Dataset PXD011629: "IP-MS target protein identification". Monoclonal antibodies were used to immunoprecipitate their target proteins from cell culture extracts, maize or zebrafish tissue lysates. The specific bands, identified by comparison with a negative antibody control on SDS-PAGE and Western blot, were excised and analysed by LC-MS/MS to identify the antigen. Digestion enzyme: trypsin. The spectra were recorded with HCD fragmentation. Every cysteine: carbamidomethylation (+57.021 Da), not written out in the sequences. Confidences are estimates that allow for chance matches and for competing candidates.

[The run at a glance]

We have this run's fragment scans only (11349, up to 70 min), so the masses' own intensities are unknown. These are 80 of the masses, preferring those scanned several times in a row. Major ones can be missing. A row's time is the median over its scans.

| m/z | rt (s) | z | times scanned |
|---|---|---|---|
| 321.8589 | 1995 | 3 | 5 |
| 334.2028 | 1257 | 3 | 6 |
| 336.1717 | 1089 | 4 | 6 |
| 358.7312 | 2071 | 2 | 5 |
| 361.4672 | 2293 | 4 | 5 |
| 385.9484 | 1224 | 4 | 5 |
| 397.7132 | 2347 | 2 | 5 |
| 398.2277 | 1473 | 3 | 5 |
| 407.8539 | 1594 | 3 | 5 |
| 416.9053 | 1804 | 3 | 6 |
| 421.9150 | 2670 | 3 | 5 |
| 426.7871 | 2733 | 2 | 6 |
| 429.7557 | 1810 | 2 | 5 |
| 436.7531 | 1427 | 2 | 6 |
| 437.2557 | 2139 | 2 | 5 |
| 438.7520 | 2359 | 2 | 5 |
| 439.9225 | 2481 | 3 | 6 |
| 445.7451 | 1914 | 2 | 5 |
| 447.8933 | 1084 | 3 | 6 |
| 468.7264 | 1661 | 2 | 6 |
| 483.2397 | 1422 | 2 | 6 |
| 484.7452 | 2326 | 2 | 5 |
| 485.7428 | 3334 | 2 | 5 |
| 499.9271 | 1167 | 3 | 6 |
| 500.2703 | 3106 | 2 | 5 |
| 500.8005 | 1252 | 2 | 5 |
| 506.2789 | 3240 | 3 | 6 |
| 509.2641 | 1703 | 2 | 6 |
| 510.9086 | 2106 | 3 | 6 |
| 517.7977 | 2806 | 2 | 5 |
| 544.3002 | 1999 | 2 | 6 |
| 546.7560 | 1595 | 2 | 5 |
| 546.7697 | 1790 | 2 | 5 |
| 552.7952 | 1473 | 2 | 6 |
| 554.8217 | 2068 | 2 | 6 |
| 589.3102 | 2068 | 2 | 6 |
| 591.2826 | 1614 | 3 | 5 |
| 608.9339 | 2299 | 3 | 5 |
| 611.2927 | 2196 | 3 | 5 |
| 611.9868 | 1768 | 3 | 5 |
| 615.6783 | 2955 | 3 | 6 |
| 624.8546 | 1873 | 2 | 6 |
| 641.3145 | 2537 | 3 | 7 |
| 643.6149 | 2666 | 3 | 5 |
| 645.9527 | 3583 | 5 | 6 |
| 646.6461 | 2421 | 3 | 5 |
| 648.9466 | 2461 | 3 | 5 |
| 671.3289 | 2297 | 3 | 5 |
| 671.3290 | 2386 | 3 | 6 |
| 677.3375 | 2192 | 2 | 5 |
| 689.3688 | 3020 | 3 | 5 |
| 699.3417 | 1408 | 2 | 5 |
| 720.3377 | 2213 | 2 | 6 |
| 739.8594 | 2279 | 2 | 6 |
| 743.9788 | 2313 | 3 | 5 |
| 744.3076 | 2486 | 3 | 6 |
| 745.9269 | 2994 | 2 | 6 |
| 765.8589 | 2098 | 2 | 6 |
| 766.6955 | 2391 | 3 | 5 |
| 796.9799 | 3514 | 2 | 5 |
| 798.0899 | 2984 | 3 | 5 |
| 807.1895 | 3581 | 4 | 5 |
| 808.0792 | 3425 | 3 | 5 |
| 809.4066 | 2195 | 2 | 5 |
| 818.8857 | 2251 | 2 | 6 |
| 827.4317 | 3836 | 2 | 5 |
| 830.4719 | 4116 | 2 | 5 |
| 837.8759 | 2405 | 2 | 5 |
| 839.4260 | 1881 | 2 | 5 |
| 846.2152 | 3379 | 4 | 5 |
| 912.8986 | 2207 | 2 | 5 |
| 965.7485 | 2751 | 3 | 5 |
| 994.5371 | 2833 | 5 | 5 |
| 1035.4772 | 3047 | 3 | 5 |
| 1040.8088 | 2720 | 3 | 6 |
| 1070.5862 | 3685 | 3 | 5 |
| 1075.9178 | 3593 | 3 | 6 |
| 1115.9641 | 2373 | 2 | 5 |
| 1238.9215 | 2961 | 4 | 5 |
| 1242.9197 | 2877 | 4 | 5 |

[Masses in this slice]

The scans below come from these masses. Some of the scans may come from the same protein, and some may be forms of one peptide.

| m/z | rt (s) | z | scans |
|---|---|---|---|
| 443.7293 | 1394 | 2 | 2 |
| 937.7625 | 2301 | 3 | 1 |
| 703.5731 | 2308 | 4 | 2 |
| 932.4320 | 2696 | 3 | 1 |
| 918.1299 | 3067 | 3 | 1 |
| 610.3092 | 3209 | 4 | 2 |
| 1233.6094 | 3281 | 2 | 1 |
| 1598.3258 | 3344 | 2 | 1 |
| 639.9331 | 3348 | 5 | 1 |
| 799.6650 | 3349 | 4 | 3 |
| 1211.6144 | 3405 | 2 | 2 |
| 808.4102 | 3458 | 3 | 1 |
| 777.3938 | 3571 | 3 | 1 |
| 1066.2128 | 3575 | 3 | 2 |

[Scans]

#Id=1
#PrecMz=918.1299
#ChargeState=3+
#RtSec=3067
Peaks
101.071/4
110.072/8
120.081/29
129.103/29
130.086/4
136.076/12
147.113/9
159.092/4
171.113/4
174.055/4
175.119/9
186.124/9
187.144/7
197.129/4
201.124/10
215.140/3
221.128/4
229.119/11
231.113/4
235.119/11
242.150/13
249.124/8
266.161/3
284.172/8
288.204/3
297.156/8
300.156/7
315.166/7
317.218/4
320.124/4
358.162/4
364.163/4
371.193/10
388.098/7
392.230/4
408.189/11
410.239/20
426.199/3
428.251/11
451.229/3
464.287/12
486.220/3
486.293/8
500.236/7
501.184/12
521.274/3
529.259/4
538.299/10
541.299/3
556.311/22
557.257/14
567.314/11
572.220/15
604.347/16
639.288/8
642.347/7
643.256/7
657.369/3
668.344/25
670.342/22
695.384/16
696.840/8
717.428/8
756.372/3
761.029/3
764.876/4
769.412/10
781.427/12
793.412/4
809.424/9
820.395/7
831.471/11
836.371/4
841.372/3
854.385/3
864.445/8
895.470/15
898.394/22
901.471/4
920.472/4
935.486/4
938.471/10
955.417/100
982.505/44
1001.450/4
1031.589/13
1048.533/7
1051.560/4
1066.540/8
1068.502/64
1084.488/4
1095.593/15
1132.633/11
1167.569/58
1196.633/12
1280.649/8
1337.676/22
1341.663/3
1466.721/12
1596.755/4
Putative peptide: EGKLQPHEFQGGTFTISNLGM(ox)FGIK (confidence 0.99)
Peak identities:
147.113	y1
317.218	y3
464.287	y4
668.344	y6
781.427	y7
895.470	y8
982.505	y9
1095.593	y10
1196.633	y11
315.166	b3
428.251	b4
556.311	b5
1066.540	b9
129.103	y1-H2O
130.086	y1-NH3
604.347	y6-CH4SO
717.428	y7-CH4SO
831.471	y8-CH4SO
1031.589	y10-CH4SO
1132.633	y11-CH4SO
297.156	b3-H2O
410.239	b4-H2O
538.299	b5-H2O
451.229	b8-H2O++
820.395	b15-H2O++
364.163	int(PHE)
639.288	int(PHEFQ)
101.071	imm. Q
110.072	imm. H
120.081	imm. F

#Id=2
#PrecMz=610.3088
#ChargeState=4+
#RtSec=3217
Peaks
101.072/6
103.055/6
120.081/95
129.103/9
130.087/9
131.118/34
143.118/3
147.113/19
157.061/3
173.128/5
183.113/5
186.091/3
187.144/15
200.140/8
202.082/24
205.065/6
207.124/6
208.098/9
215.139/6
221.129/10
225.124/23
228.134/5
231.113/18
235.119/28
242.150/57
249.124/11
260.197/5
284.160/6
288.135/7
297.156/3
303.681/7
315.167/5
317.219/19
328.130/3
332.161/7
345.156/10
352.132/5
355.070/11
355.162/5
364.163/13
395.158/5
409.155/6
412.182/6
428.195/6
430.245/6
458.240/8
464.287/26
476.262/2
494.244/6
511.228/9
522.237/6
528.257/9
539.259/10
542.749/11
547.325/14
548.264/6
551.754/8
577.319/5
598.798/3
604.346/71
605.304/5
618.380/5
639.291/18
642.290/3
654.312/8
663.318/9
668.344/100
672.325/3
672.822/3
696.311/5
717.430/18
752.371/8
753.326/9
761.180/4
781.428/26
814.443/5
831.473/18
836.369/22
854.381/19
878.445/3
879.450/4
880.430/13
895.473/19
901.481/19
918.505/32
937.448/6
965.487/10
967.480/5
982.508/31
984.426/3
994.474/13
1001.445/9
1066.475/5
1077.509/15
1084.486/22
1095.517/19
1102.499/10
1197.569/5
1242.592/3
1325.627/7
Relative to scan 1, this peptide measures about 314.16 Da lighter. Recurring here: that scan's y1, y3, y4, y6, y7, y8 and y9. Moved by the same mass: scan 1's b5 to 242.150 (b2 here), b9 to 752.371 (b6 here).
Putative peptide: LQPHEFQGGTFTISNLGM(ox)FGIK (confidence 0.90) / LQPHEFQGGTFTISNLGMYGIK (confidence 0.10)
The evidence is split between these peptides.
Peak identities, assuming the first:
147.113	y1
260.197	y2
317.219	y3
464.287	y4
668.344	y6
781.428	y7
895.473	y8
982.508	y9
242.150	b2
476.262	b4
605.304	b5
752.371	b6
880.430	b7
937.448	b8
994.474	b9
1095.517	b10
548.264	b10++
1242.592	b11
672.325	b12++
129.103	y1-H2O
130.087	y1-NH3
547.325	y5-CH4SO
604.346	y6-CH4SO
717.430	y7-CH4SO
831.473	y8-CH4SO
878.445	y8-NH3
918.505	y9-CH4SO
225.124	b2-NH3
1077.509	b10-H2O
539.259	b10-H2O++
1325.627	b12-H2O
663.318	b12-H2O++
187.144	int(TI-CO)
200.140	int(NL-CO)
202.082	int(SN)
205.065	int(GM(ox))
207.124	int(PH-CO)
215.139	int(TI)
221.129	int(TF-CO)
228.134	int(NL)
231.113	int(TF-H2O)
235.119	int(PH)
249.124	int(TF)
297.156	int(ISN-H2O)
315.167	int(ISN)
352.132	int(GM(ox)F)
364.163	int(PHE)
409.155	int(GM(ox)FG)
511.228	int(PHEF)
639.291	int(PHEFQ)
696.311	int(PHEFQG)
101.072	imm. Q
120.081	imm. F
672.822	b12++ isotope

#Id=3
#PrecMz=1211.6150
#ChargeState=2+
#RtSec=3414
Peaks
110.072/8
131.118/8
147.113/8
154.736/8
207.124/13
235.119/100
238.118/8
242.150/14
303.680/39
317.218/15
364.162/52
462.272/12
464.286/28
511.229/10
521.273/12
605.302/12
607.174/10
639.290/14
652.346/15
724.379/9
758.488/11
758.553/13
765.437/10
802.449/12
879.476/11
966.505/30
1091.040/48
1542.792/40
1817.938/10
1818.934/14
Compared with scan 2, the neutral mass is about 15.99 Da lighter. The peaks in common include scan 2's b2, b5, y1, y3 and y4. Moved by the same mass: scan 2's y6 to 652.346, y7 to 765.437, y8 to 879.476, y9 to 966.505.
Putative peptide: LQPHEFQGGTFTISNLGMFGIK (confidence 0.90)
Peak identities:
147.113	y1
317.218	y3
464.286	y4
652.346	y6
765.437	y7
879.476	y8
966.505	y9
1542.792	y15
1817.938	y17
1091.040	y20++
242.150	b2
605.302	b5
207.124	int(PH-CO)
235.119	int(PH)
364.162	int(PHE)
511.229	int(PHEF)
639.290	int(PHEFQ)
110.072	imm. H
1818.934	y17 isotope

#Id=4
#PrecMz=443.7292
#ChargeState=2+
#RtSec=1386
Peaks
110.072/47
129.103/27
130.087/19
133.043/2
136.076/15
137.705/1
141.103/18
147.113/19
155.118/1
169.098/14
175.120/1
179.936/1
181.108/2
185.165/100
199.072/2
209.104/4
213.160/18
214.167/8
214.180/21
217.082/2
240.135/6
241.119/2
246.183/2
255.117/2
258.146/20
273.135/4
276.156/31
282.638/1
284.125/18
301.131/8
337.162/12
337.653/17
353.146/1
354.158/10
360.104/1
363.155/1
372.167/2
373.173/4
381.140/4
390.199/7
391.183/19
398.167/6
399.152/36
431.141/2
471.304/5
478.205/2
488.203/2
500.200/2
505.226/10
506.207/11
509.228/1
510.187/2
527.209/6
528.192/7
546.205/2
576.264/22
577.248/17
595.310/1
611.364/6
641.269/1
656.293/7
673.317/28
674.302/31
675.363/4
Putative peptide: LVPADN(deam)EK (confidence 0.85)
Peak identities:
147.113	y1
276.156	y2
391.183	y3
506.207	y4
577.248	y5
674.302	y6
337.653	y6++
213.160	b2
129.103	y1-H2O
130.087	y1-NH3
258.146	y2-H2O
373.173	y3-H2O
488.203	y4-H2O
656.293	y6-H2O
185.165	a2
141.103	int(PA-CO)
169.098	int(PA)
284.125	int(PAD)
360.104	int(DN(deam)E)
399.152	int(PADN(deam))
431.141	int(ADN(deam)E)
528.192	int(PADN(deam)E)

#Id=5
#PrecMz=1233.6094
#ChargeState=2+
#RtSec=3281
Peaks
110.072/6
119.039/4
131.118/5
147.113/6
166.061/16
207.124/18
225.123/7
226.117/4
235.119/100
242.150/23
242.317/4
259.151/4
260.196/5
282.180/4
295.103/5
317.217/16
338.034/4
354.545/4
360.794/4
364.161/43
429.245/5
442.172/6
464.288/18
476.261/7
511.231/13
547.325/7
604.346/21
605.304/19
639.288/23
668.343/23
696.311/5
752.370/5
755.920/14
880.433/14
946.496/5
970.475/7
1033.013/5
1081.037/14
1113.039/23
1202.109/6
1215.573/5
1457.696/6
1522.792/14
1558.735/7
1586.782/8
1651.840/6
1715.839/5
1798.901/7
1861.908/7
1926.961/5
Putative peptide: LQPHEFQGGTFTIS(fo)NLGM(ox)FGIK (confidence 0.20) / LQPHEFQGGTFT(fo)ISNLGM(ox)FGIK (confidence 0.10) / LQPHEFQGGT(fo)FTISNLGM(ox)FGIK (confidence 0.05)
Positional isomers that this scan does not fully resolve.
Peak identities, assuming the first:
147.113	y1
260.196	y2
317.217	y3
464.288	y4
668.343	y6
1586.782	y15
1861.908	y17
1113.039	y20++
242.150	b2
476.261	b4
605.304	b5
752.370	b6
880.433	b7
547.325	y5-CH4SO
604.346	y6-CH4SO
946.496	y9-CH4SO
1522.792	y15-CH4SO
1926.961	y18-CH4SO
1081.037	y20-CH4SO++
225.123	b2-NH3
364.161	int(PHE)
511.231	int(PHEF)
639.288	int(PHEFQ)
696.311	int(PHEFQG)
110.072	imm. H

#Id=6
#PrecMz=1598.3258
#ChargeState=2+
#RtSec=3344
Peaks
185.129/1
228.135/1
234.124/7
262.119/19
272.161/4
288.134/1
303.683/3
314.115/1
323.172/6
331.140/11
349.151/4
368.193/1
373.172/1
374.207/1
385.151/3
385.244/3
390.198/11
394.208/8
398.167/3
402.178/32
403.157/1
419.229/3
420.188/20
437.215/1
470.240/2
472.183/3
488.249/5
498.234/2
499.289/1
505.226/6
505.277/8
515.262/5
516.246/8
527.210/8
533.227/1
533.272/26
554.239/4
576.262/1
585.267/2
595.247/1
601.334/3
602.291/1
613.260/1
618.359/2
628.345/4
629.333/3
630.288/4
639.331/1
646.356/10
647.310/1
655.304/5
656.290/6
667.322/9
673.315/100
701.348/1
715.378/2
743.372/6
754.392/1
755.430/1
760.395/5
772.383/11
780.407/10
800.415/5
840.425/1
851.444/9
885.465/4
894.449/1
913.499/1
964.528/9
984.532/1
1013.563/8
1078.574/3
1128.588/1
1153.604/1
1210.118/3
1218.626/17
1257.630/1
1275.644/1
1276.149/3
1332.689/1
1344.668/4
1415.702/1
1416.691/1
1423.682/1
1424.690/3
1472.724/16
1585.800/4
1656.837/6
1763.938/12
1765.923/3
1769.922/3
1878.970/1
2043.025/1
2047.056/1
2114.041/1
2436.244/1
Putative peptide: NFSAIINPPQACILAIGASEDKLVPADNEK (confidence 0.99)
Peak identities:
390.198	y3
505.226	y4
576.262	y5
673.315	y6
772.383	y7
885.465	y8
1013.563	y9
1128.588	y10
1257.630	y11
1344.668	y12
1415.702	y13
1472.724	y14
1585.800	y15
1656.837	y16
1769.922	y17
2043.025	y19
2436.244	y23
1218.626	y23++
1275.644	y24++
262.119	b2
349.151	b3
420.188	b4
533.272	b5
646.356	b6
760.395	b7
1153.604	b11
373.172	y3-NH3
655.304	y6-H2O
656.290	y6-NH3
1210.118	y23-NH3++
331.140	b3-H2O
402.178	b4-H2O
403.157	b4-NH3
515.262	b5-H2O
516.246	b5-NH3
628.345	b6-H2O
629.333	b6-NH3
743.372	b7-NH3
840.425	b8-NH3
234.124	a2
505.277	a5
618.359	a6
185.129	int(AI)
228.135	int(IN)
272.161	int(SAI)
323.172	int(PPQ)
385.244	int(SAII)
394.208	int(PPQA)
398.167	int(PADN)
419.229	int(FSAI)
437.215	int(NPPQ)
527.210	int(PADNE)
554.239	int(PPQAC)
667.322	int(PPQACI)
1276.149	y24++ isotope

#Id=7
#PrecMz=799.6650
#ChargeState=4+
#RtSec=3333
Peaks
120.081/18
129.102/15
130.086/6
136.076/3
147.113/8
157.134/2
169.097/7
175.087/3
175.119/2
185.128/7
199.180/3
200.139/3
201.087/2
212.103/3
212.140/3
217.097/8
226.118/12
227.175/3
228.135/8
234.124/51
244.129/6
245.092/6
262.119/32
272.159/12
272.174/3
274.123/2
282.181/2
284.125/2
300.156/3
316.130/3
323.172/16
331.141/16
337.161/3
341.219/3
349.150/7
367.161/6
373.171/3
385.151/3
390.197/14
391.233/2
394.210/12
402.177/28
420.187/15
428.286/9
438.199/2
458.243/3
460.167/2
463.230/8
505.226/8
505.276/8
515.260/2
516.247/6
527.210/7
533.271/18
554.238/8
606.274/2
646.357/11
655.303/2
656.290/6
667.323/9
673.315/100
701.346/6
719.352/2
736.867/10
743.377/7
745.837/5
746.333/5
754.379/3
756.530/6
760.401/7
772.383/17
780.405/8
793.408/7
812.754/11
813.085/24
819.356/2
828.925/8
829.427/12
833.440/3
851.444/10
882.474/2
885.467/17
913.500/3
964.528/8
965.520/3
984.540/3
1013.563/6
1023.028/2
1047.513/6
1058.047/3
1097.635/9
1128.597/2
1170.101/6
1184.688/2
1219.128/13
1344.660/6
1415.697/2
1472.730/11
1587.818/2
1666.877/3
Same neutral mass as scan 6, at another charge and at about the same time. The peaks in common include scan 6's y6, y7, y8, y9, y10, y12, y13 and y14.
Putative peptide: NFSAIINPPQACILAIGASEDKLVPADNEK (confidence 0.99)
Peak identities:
147.113	y1
390.197	y3
505.226	y4
673.315	y6
337.161	y6++
772.383	y7
885.467	y8
1013.563	y9
1128.597	y10
1344.660	y12
1415.697	y13
1472.730	y14
736.867	y14++
793.408	y15++
828.925	y16++
1170.101	y22++
780.405	y22+++
812.754	y23+++
262.119	b2
349.150	b3
420.187	b4
533.271	b5
646.357	b6
760.401	b7
129.102	y1-H2O
130.086	y1-NH3
373.171	y3-NH3
655.303	y6-H2O
656.290	y6-NH3
754.379	y7-H2O
245.092	b2-NH3
331.141	b3-H2O
402.177	b4-H2O
515.260	b5-H2O
516.247	b5-NH3
743.377	b7-NH3
234.124	a2
505.276	a5
157.134	int(AI-CO)
169.097	int(PA)
185.128	int(AI)
199.180	int(II-CO)
200.139	int(IN-CO)
212.103	int(NP)
226.118	int(PQ)
227.175	int(II)
228.135	int(IN)
244.129	int(DK)
272.159	int(SAI)
274.123	int(CI)
284.125	int(PAD)
323.172	int(PPQ)
341.219	int(IIN)
394.210	int(PPQA)
458.243	int(ACIL)
527.210	int(PADNE)
554.238	int(PPQAC)
667.323	int(PPQACI)
120.081	imm. F
813.085	y23+++ isotope
829.427	y16++ isotope

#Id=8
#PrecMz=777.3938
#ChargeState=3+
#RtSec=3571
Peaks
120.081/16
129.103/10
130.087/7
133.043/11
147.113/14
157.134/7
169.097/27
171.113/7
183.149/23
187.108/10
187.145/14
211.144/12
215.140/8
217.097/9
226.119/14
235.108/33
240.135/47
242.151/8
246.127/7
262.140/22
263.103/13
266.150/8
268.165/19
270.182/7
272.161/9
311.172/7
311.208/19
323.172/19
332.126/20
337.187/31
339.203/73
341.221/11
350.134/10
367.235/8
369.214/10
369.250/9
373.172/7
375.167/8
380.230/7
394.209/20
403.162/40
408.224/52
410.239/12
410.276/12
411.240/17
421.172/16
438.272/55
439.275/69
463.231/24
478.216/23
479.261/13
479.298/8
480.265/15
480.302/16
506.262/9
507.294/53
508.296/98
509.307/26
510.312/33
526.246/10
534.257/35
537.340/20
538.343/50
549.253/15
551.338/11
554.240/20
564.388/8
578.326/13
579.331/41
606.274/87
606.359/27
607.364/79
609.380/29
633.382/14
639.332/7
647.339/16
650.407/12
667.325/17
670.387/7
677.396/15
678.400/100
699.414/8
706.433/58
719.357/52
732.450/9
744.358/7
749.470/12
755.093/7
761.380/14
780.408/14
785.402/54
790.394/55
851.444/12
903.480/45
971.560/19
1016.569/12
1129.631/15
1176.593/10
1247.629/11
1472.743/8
Putative peptide: N(deam)FSAIINPPQACILAIGASEDK (confidence 0.98)
Peak identities:
147.113	y1
262.140	y2
478.216	y4
549.253	y5
606.274	y6
719.357	y7
790.394	y8
903.480	y9
1016.569	y10
1176.593	y11
1247.629	y12
1472.743	y14
785.402	y15++
263.103	b2
350.134	b3
421.172	b4
534.257	b5
647.339	b6
761.380	b7
129.103	y1-H2O
130.087	y1-NH3
373.172	y3-H2O
332.126	b3-H2O
403.162	b4-H2O
744.358	b7-NH3
235.108	a2
506.262	a5
242.151	int(AIG)
272.161	int(SAI)
323.172	int(PPQ)
341.221	int(IIN)
394.209	int(PPQA)
438.272	int(IINP)
554.240	int(PPQAC)
667.325	int(PPQACI)
120.081	imm. F
133.043	imm. C(cam)

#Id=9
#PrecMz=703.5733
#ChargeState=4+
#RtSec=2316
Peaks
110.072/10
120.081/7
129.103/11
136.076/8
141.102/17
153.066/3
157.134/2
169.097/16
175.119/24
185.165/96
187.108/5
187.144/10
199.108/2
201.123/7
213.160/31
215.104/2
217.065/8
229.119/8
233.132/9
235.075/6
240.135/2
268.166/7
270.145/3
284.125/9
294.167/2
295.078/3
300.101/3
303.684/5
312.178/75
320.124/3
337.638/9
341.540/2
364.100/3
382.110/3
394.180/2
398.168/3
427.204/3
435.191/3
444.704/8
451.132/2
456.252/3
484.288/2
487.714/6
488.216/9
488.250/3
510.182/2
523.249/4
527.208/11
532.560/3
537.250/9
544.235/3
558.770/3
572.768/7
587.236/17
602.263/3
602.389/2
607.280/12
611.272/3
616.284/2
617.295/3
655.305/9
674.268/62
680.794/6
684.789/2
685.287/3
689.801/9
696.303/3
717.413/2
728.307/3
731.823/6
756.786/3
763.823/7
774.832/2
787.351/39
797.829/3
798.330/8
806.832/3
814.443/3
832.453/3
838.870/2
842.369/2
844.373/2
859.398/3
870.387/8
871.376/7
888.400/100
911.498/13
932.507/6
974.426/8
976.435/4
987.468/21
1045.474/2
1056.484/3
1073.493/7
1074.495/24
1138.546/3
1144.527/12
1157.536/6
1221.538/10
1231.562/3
Putative peptide: LVPADNEKGFDVASM(ox)M(ox)SVTLSCDHR (confidence 0.99)
Peak identities:
175.119	y1
312.178	y2
427.204	y3
587.236	y4
674.268	y5
337.638	y5++
787.351	y6
394.180	y6++
888.400	y7
444.704	y7++
987.468	y8
1074.495	y9
1221.538	y10
611.272	y10++
684.789	y11++
728.307	y12++
763.823	y13++
213.160	b2
294.167	y2-H2O
870.387	y7-H2O
871.376	y7-NH3
1056.484	y9-H2O
1157.536	y10-CH4SO
602.263	y10-H2O++
696.303	y12-CH4SO++
731.823	y13-CH4SO++
185.165	a2
141.102	int(PA-CO)
169.097	int(PA)
187.108	int(SV)
201.123	int(VT)
215.104	int(DV)
217.065	int(SM(ox)-H2O)
235.075	int(SM(ox))
268.166	int(VPA)
284.125	int(PAD)
295.078	int(M(ox)M(ox))
320.124	int(GFD)
364.100	int(SM(ox)M(ox)-H2O)
382.110	int(SM(ox)M(ox))
398.168	int(PADN)
435.191	int(M(ox)SVT)
527.208	int(PADNE)
655.305	int(PADNEK)
110.072	imm. H
120.081	imm. F
685.287	y11++ isotope

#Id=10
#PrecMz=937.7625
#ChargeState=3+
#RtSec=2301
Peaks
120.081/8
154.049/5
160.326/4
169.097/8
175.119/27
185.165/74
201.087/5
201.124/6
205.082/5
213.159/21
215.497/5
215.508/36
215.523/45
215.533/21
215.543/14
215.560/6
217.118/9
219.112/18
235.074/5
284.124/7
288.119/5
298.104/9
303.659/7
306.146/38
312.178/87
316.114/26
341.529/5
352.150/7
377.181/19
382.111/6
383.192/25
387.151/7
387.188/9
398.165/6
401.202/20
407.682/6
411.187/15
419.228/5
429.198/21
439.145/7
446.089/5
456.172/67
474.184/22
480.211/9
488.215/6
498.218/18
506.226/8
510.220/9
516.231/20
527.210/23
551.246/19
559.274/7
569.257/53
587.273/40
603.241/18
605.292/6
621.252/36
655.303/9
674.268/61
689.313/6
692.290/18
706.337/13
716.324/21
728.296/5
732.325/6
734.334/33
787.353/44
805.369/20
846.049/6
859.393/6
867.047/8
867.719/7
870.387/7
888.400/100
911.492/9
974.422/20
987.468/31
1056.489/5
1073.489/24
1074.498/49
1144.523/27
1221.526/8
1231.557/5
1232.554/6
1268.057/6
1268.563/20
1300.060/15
Same neutral mass as scan 9, at another charge and at about the same time. Recurring here: that scan's y2, y5, y6, y7, y8, y9, y10 and y12++.
Putative peptide: LVPADNEKGFDVASM(ox)M(ox)SVTLSCDHR (confidence 0.90)
Peak identities:
175.119	y1
312.178	y2
674.268	y5
787.353	y6
888.400	y7
987.468	y8
1074.498	y9
1221.526	y10
728.296	y12++
1300.060	y23++
867.047	y23+++
213.159	b2
870.387	y7-H2O
1056.489	y9-H2O
1268.057	y23-CH4SO++
185.165	a2
284.124	int(PAD)
382.111	int(SM(ox)M(ox))
383.192	int(VPAD)
398.165	int(PADN)
527.210	int(PADNE)
655.303	int(PADNEK)
120.081	imm. F

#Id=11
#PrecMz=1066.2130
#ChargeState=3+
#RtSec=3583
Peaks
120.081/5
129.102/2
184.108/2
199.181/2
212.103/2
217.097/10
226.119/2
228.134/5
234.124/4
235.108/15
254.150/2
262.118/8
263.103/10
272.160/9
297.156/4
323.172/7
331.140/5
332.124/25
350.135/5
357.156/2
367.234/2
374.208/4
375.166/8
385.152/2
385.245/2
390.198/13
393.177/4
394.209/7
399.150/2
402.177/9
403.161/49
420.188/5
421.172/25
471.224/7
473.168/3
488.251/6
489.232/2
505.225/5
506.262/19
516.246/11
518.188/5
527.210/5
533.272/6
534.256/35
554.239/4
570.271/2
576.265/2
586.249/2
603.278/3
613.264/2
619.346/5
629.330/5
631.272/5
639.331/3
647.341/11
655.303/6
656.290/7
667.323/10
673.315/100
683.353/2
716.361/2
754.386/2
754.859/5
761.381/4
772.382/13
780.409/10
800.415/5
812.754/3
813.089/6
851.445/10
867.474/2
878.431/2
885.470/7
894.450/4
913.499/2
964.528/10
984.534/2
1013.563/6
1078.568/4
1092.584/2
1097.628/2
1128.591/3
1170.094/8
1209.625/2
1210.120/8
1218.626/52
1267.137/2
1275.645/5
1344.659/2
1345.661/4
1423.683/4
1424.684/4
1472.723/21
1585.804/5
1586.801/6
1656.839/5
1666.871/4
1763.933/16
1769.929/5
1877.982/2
Relative to scan 6, this peptide measures about 0.98 Da heavier. Recurring here: scan 6's y10, y12, y14, y15, y16, y17, y23++ and y24++. Shifted by that mass: scan 6's b2 to 263.103, b3 to 350.135, b4 to 421.172, b5 to 534.256, b6 to 647.341.
Putative peptide: N(deam)FSAIINPPQACILAIGASEDKLVPADNEK (confidence 0.98)
Peak identities:
390.198	y3
505.225	y4
576.265	y5
673.315	y6
772.382	y7
885.470	y8
1013.563	y9
1128.591	y10
1344.659	y12
1472.723	y14
1585.804	y15
1656.839	y16
1769.929	y17
1170.094	y22++
1218.626	y23++
1275.645	y24++
263.103	b2
350.135	b3
421.172	b4
534.256	b5
647.341	b6
761.381	b7
129.102	y1-H2O
655.303	y6-H2O
656.290	y6-NH3
1209.625	y23-H2O++
1210.120	y23-NH3++
1267.137	y24-NH3++
332.124	b3-H2O
403.161	b4-H2O
516.246	b5-H2O
235.108	a2
393.177	a4
506.262	a5
619.346	a6
184.108	int(NP-CO)
212.103	int(NP)
226.119	int(PQ)
228.134	int(IN)
254.150	int(SAI-H2O)
272.160	int(SAI)
297.156	int(PQA)
323.172	int(PPQ)
385.245	int(SAII)
394.209	int(PPQA)
527.210	int(PADNE)
554.239	int(PPQAC)
570.271	int(PQACI)
667.323	int(PPQACI)
683.353	int(PQACIL)
120.081	imm. F
1586.801	y15 isotope

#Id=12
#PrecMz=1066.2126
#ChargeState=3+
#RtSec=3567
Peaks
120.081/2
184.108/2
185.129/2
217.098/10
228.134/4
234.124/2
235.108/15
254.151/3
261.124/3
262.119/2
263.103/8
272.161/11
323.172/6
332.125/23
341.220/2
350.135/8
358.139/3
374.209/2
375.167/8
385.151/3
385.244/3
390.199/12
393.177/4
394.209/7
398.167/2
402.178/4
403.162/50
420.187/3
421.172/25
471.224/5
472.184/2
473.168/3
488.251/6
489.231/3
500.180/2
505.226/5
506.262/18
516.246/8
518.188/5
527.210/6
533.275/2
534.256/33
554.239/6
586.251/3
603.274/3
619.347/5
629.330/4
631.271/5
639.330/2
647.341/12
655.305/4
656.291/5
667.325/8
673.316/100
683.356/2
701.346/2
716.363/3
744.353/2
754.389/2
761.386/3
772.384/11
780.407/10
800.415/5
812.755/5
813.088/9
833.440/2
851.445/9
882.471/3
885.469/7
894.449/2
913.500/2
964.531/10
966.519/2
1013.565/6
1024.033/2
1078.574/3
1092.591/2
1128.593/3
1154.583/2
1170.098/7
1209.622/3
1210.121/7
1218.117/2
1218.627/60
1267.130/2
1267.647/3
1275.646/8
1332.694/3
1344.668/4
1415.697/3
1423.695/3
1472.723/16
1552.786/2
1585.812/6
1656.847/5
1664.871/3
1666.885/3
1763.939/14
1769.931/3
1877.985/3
Same precursor as scan 11 and at about the same time. Recurring here: scan 11's y12, y14, y15, y16, y17, y22++, y23++ and y24++.
Putative peptide: N(deam)FSAIINPPQACILAIGASEDKLVPADNEK (confidence 0.98)
Peak identities:
390.199	y3
505.226	y4
673.316	y6
772.384	y7
885.469	y8
1013.565	y9
1128.593	y10
1344.668	y12
1415.697	y13
1472.723	y14
1585.812	y15
1656.847	y16
1769.931	y17
1170.098	y22++
1218.627	y23++
1275.646	y24++
263.103	b2
350.135	b3
421.172	b4
534.256	b5
647.341	b6
761.386	b7
1154.583	b11
655.305	y6-H2O
656.291	y6-NH3
1209.622	y23-H2O++
1210.121	y23-NH3++
1267.130	y24-NH3++
332.125	b3-H2O
403.162	b4-H2O
516.246	b5-H2O
744.353	b7-NH3
235.108	a2
393.177	a4
506.262	a5
619.347	a6
185.129	int(AI)
228.134	int(IN)
254.151	int(SAI-H2O)
272.161	int(SAI)
323.172	int(PPQ)
341.220	int(IIN)
385.244	int(SAII)
394.209	int(PPQA)
398.167	int(PADN)
527.210	int(PADNE)
554.239	int(PPQAC)
667.325	int(PPQACI)
683.356	int(PQACIL)
120.081	imm. F

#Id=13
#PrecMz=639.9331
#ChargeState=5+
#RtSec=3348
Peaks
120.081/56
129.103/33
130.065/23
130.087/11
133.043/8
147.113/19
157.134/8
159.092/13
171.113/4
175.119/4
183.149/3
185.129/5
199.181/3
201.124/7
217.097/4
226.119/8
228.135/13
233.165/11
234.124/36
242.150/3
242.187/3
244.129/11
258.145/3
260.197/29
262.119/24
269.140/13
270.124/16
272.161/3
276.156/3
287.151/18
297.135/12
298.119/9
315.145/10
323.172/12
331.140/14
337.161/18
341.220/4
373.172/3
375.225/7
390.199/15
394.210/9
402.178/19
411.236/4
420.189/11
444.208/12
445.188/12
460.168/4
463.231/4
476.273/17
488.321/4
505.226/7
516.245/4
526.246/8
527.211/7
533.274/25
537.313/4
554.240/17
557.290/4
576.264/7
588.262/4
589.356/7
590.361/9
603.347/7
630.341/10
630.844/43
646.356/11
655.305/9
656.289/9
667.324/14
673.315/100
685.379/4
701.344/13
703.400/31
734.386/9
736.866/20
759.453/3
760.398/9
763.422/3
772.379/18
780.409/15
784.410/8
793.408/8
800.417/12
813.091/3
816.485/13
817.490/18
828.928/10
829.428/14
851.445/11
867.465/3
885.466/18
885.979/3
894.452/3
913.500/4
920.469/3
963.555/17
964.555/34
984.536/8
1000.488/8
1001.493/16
Same neutral mass as scan 7, at another charge and at about the same time. Recurring here: scan 7's y6, y6++, y7, y8, y14++, y15++, y16++ and y22+++.
Putative peptide: NFSAIINPPQACILAIGASEDKLVPADNEK (confidence 0.98)
Peak identities:
147.113	y1
276.156	y2
390.199	y3
505.226	y4
576.264	y5
673.315	y6
337.161	y6++
772.379	y7
885.466	y8
736.866	y14++
793.408	y15++
828.928	y16++
780.409	y22+++
262.119	b2
420.189	b4
533.274	b5
646.356	b6
760.398	b7
129.103	y1-H2O
130.087	y1-NH3
258.145	y2-H2O
373.172	y3-NH3
655.305	y6-H2O
656.289	y6-NH3
867.465	y8-H2O
784.410	y15-H2O++
331.140	b3-H2O
402.178	b4-H2O
516.245	b5-NH3
234.124	a2
157.134	int(AI-CO)
171.113	int(IG)
185.129	int(AI)
226.119	int(PQ)
228.135	int(IN)
242.150	int(AIG)
242.187	int(KL)
244.129	int(DK)
272.161	int(SAI)
323.172	int(PPQ)
341.220	int(IIN)
394.210	int(PPQA)
527.211	int(PADNE)
554.240	int(PPQAC)
667.324	int(PPQACI)
120.081	imm. F
133.043	imm. C(cam)
829.428	y16++ isotope

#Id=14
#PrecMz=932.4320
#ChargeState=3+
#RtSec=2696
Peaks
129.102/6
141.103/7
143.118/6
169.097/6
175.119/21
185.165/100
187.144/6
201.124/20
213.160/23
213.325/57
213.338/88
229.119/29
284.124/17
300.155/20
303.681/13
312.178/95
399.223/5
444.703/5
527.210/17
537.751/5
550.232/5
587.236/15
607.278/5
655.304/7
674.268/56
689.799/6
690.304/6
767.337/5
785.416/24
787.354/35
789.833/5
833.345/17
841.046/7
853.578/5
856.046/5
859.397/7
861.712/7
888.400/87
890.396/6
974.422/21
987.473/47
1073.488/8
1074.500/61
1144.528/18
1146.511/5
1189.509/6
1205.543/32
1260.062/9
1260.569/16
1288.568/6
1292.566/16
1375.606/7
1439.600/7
Compared with scan 9, this peptide measures about 15.99 Da lighter. Recurring here: scan 9's y2, y4, y5, y6, y7, y7++, y8 and y9. Shifted by that mass: scan 9's y10 to 1205.543.
Putative peptide: LVPADNEKGFDVASM(ox)MSVTLSCDHR (confidence 0.85)
Peak identities:
175.119	y1
312.178	y2
587.236	y4
674.268	y5
787.354	y6
888.400	y7
444.703	y7++
987.473	y8
1074.500	y9
537.751	y9++
1205.543	y10
1439.600	y12
861.712	y23+++
213.160	b2
1375.606	y12-CH4SO
185.165	a2
141.103	int(PA-CO)
169.097	int(PA)
201.124	int(VT)
284.124	int(PAD)
527.210	int(PADNE)
655.304	int(PADNEK)

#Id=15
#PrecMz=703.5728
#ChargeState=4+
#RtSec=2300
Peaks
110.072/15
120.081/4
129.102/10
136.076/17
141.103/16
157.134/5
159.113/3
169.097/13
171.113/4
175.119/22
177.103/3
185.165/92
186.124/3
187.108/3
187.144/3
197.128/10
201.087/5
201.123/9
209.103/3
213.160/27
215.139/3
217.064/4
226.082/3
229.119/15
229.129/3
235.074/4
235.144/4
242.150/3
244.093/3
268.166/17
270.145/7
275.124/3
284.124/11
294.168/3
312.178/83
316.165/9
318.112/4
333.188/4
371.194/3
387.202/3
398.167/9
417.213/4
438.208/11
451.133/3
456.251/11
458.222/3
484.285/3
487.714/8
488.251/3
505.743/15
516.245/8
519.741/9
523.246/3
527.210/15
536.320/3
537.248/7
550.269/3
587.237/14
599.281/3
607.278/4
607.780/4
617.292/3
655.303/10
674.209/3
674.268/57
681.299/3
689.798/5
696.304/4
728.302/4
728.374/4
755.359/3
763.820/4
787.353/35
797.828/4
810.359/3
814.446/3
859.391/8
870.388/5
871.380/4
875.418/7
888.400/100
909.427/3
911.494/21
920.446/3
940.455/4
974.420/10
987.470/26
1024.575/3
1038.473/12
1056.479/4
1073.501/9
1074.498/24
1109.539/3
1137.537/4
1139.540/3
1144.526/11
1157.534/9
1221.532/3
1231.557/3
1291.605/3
Same precursor as scan 9 and at about the same time. Shared peaks include scan 9's y5, y6, y7, y8, y9, y10, y12++ and y13++.
Putative peptide: LVPADNEKGFDVASM(ox)M(ox)SVTLSCDHR (confidence 0.99)
Peak identities:
175.119	y1
312.178	y2
587.237	y4
674.268	y5
787.353	y6
888.400	y7
987.470	y8
1074.498	y9
1221.532	y10
728.302	y12++
763.820	y13++
213.160	b2
294.168	y2-H2O
870.388	y7-H2O
871.380	y7-NH3
1157.534	y10-CH4SO
696.304	y12-CH4SO++
185.165	a2
141.103	int(PA-CO)
159.113	int(SV-CO)
169.097	int(PA)
171.113	int(VA)
186.124	int(KG)
187.108	int(SV)
187.144	int(TL-CO)
197.128	int(VP)
201.123	int(VT)
215.139	int(TL)
217.064	int(SM(ox)-H2O)
226.082	int(NE-H2O)
235.074	int(SM(ox))
244.093	int(NE)
268.166	int(VPA)
284.124	int(PAD)
398.167	int(PADN)
527.210	int(PADNE)
655.303	int(PADNEK)
110.072	imm. H
120.081	imm. F

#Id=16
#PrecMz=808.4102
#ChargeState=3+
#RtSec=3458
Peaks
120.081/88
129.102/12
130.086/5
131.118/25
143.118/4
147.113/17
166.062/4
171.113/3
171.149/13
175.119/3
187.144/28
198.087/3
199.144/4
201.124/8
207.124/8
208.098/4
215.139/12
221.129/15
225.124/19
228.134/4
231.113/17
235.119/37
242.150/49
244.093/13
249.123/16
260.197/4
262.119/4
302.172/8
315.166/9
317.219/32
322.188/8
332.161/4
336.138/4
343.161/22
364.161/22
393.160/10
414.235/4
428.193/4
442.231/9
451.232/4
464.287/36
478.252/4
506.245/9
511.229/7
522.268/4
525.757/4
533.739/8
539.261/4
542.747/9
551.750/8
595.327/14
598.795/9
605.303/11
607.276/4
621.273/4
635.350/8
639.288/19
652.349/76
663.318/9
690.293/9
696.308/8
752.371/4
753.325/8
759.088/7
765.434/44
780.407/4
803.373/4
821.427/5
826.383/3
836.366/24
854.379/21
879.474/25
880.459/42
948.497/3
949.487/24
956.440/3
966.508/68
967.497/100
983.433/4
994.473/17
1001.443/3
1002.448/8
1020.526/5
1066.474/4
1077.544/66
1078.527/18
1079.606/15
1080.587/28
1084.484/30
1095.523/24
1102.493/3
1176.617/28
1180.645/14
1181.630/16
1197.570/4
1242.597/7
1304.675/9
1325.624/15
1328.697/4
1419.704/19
Putative peptide: LQPHEFQGGTFTISNLGMFGIK at M+1 (confidence 0.70) / LQPHEFQGGTFTISN(deam)LGMFGIK (confidence 0.15)
The 1 Da shift has two readings: isotope or deamidation.
Peak identities, assuming the first:
147.113	y1
260.197	y2
317.219	y3
464.287	y4
595.327	y5
652.349	y6
765.434	y7
879.474	y8
966.508	y9
1180.645	y11
242.150	b2
605.303	b5
752.371	b6
994.473	b9
1095.523	b10
1242.597	b11
129.102	y1-H2O
130.086	y1-NH3
948.497	y9-H2O
949.487	y9-NH3
225.124	b2-NH3
539.261	b10-H2O++
1325.624	b12-H2O
663.318	b12-H2O++
143.118	int(LG-CO)
171.113	int(LG)
187.144	int(TI-CO)
201.124	int(IS)
207.124	int(PH-CO)
215.139	int(TI)
221.129	int(TF-CO)
228.134	int(NL)
231.113	int(TF-H2O)
235.119	int(PH)
249.123	int(TF)
302.172	int(TIS)
315.166	int(ISN)
336.138	int(GMF)
364.161	int(PHE)
393.160	int(GMFG)
511.229	int(PHEF)
639.288	int(PHEFQ)
696.308	int(PHEFQG)
120.081	imm. F

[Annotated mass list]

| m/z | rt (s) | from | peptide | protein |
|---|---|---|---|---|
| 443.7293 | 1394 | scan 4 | LVPADN(deam)EK | DLAT |
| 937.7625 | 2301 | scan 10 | LVPADNEKGFDVASM(ox)M(ox)SVTLSCDHR | DLAT |
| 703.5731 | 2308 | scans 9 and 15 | LVPADNEKGFDVASM(ox)M(ox)SVTLSCDHR | DLAT |
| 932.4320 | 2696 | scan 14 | LVPADNEKGFDVASM(ox)MSVTLSCDHR | DLAT |
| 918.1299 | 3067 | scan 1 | EGKLQPHEFQGGTFTISNLGM(ox)FGIK | DLAT |
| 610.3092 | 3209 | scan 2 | LQPHEFQGGTFTISNLGM(ox)FGIK | DLAT |
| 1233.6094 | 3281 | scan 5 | LQPHEFQGGTFTIS(fo)NLGM(ox)FGIK (only a guess) | DLAT, if the peptide is right |
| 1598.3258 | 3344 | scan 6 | NFSAIINPPQACILAIGASEDKLVPADNEK | DLAT |
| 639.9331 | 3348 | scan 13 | NFSAIINPPQACILAIGASEDKLVPADNEK | DLAT |
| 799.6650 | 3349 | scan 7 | NFSAIINPPQACILAIGASEDKLVPADNEK | DLAT |
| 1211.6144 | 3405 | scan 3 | LQPHEFQGGTFTISNLGMFGIK | DLAT |
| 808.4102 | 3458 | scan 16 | LQPHEFQGGTFTISNLGMFGIK at M+1 (uncertain) | DLAT |
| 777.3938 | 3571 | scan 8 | N(deam)FSAIINPPQACILAIGASEDK | DLAT |
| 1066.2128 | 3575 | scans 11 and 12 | N(deam)FSAIINPPQACILAIGASEDKLVPADNEK | DLAT |

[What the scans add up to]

- Scans 1, 2, 3, 4, 6, 7, 8, 9, 10, 11, 12, 13, 14, 15 and 16: 6 peptides of Dihydrolipoyllysine-residue acetyltransferase component of pyruvate dehydrogenase complex, mitochondrial (DLAT, P10515, Homo sapiens). These scans cover residues 550-621 of its 647 residues. Scan 5 may belong here too.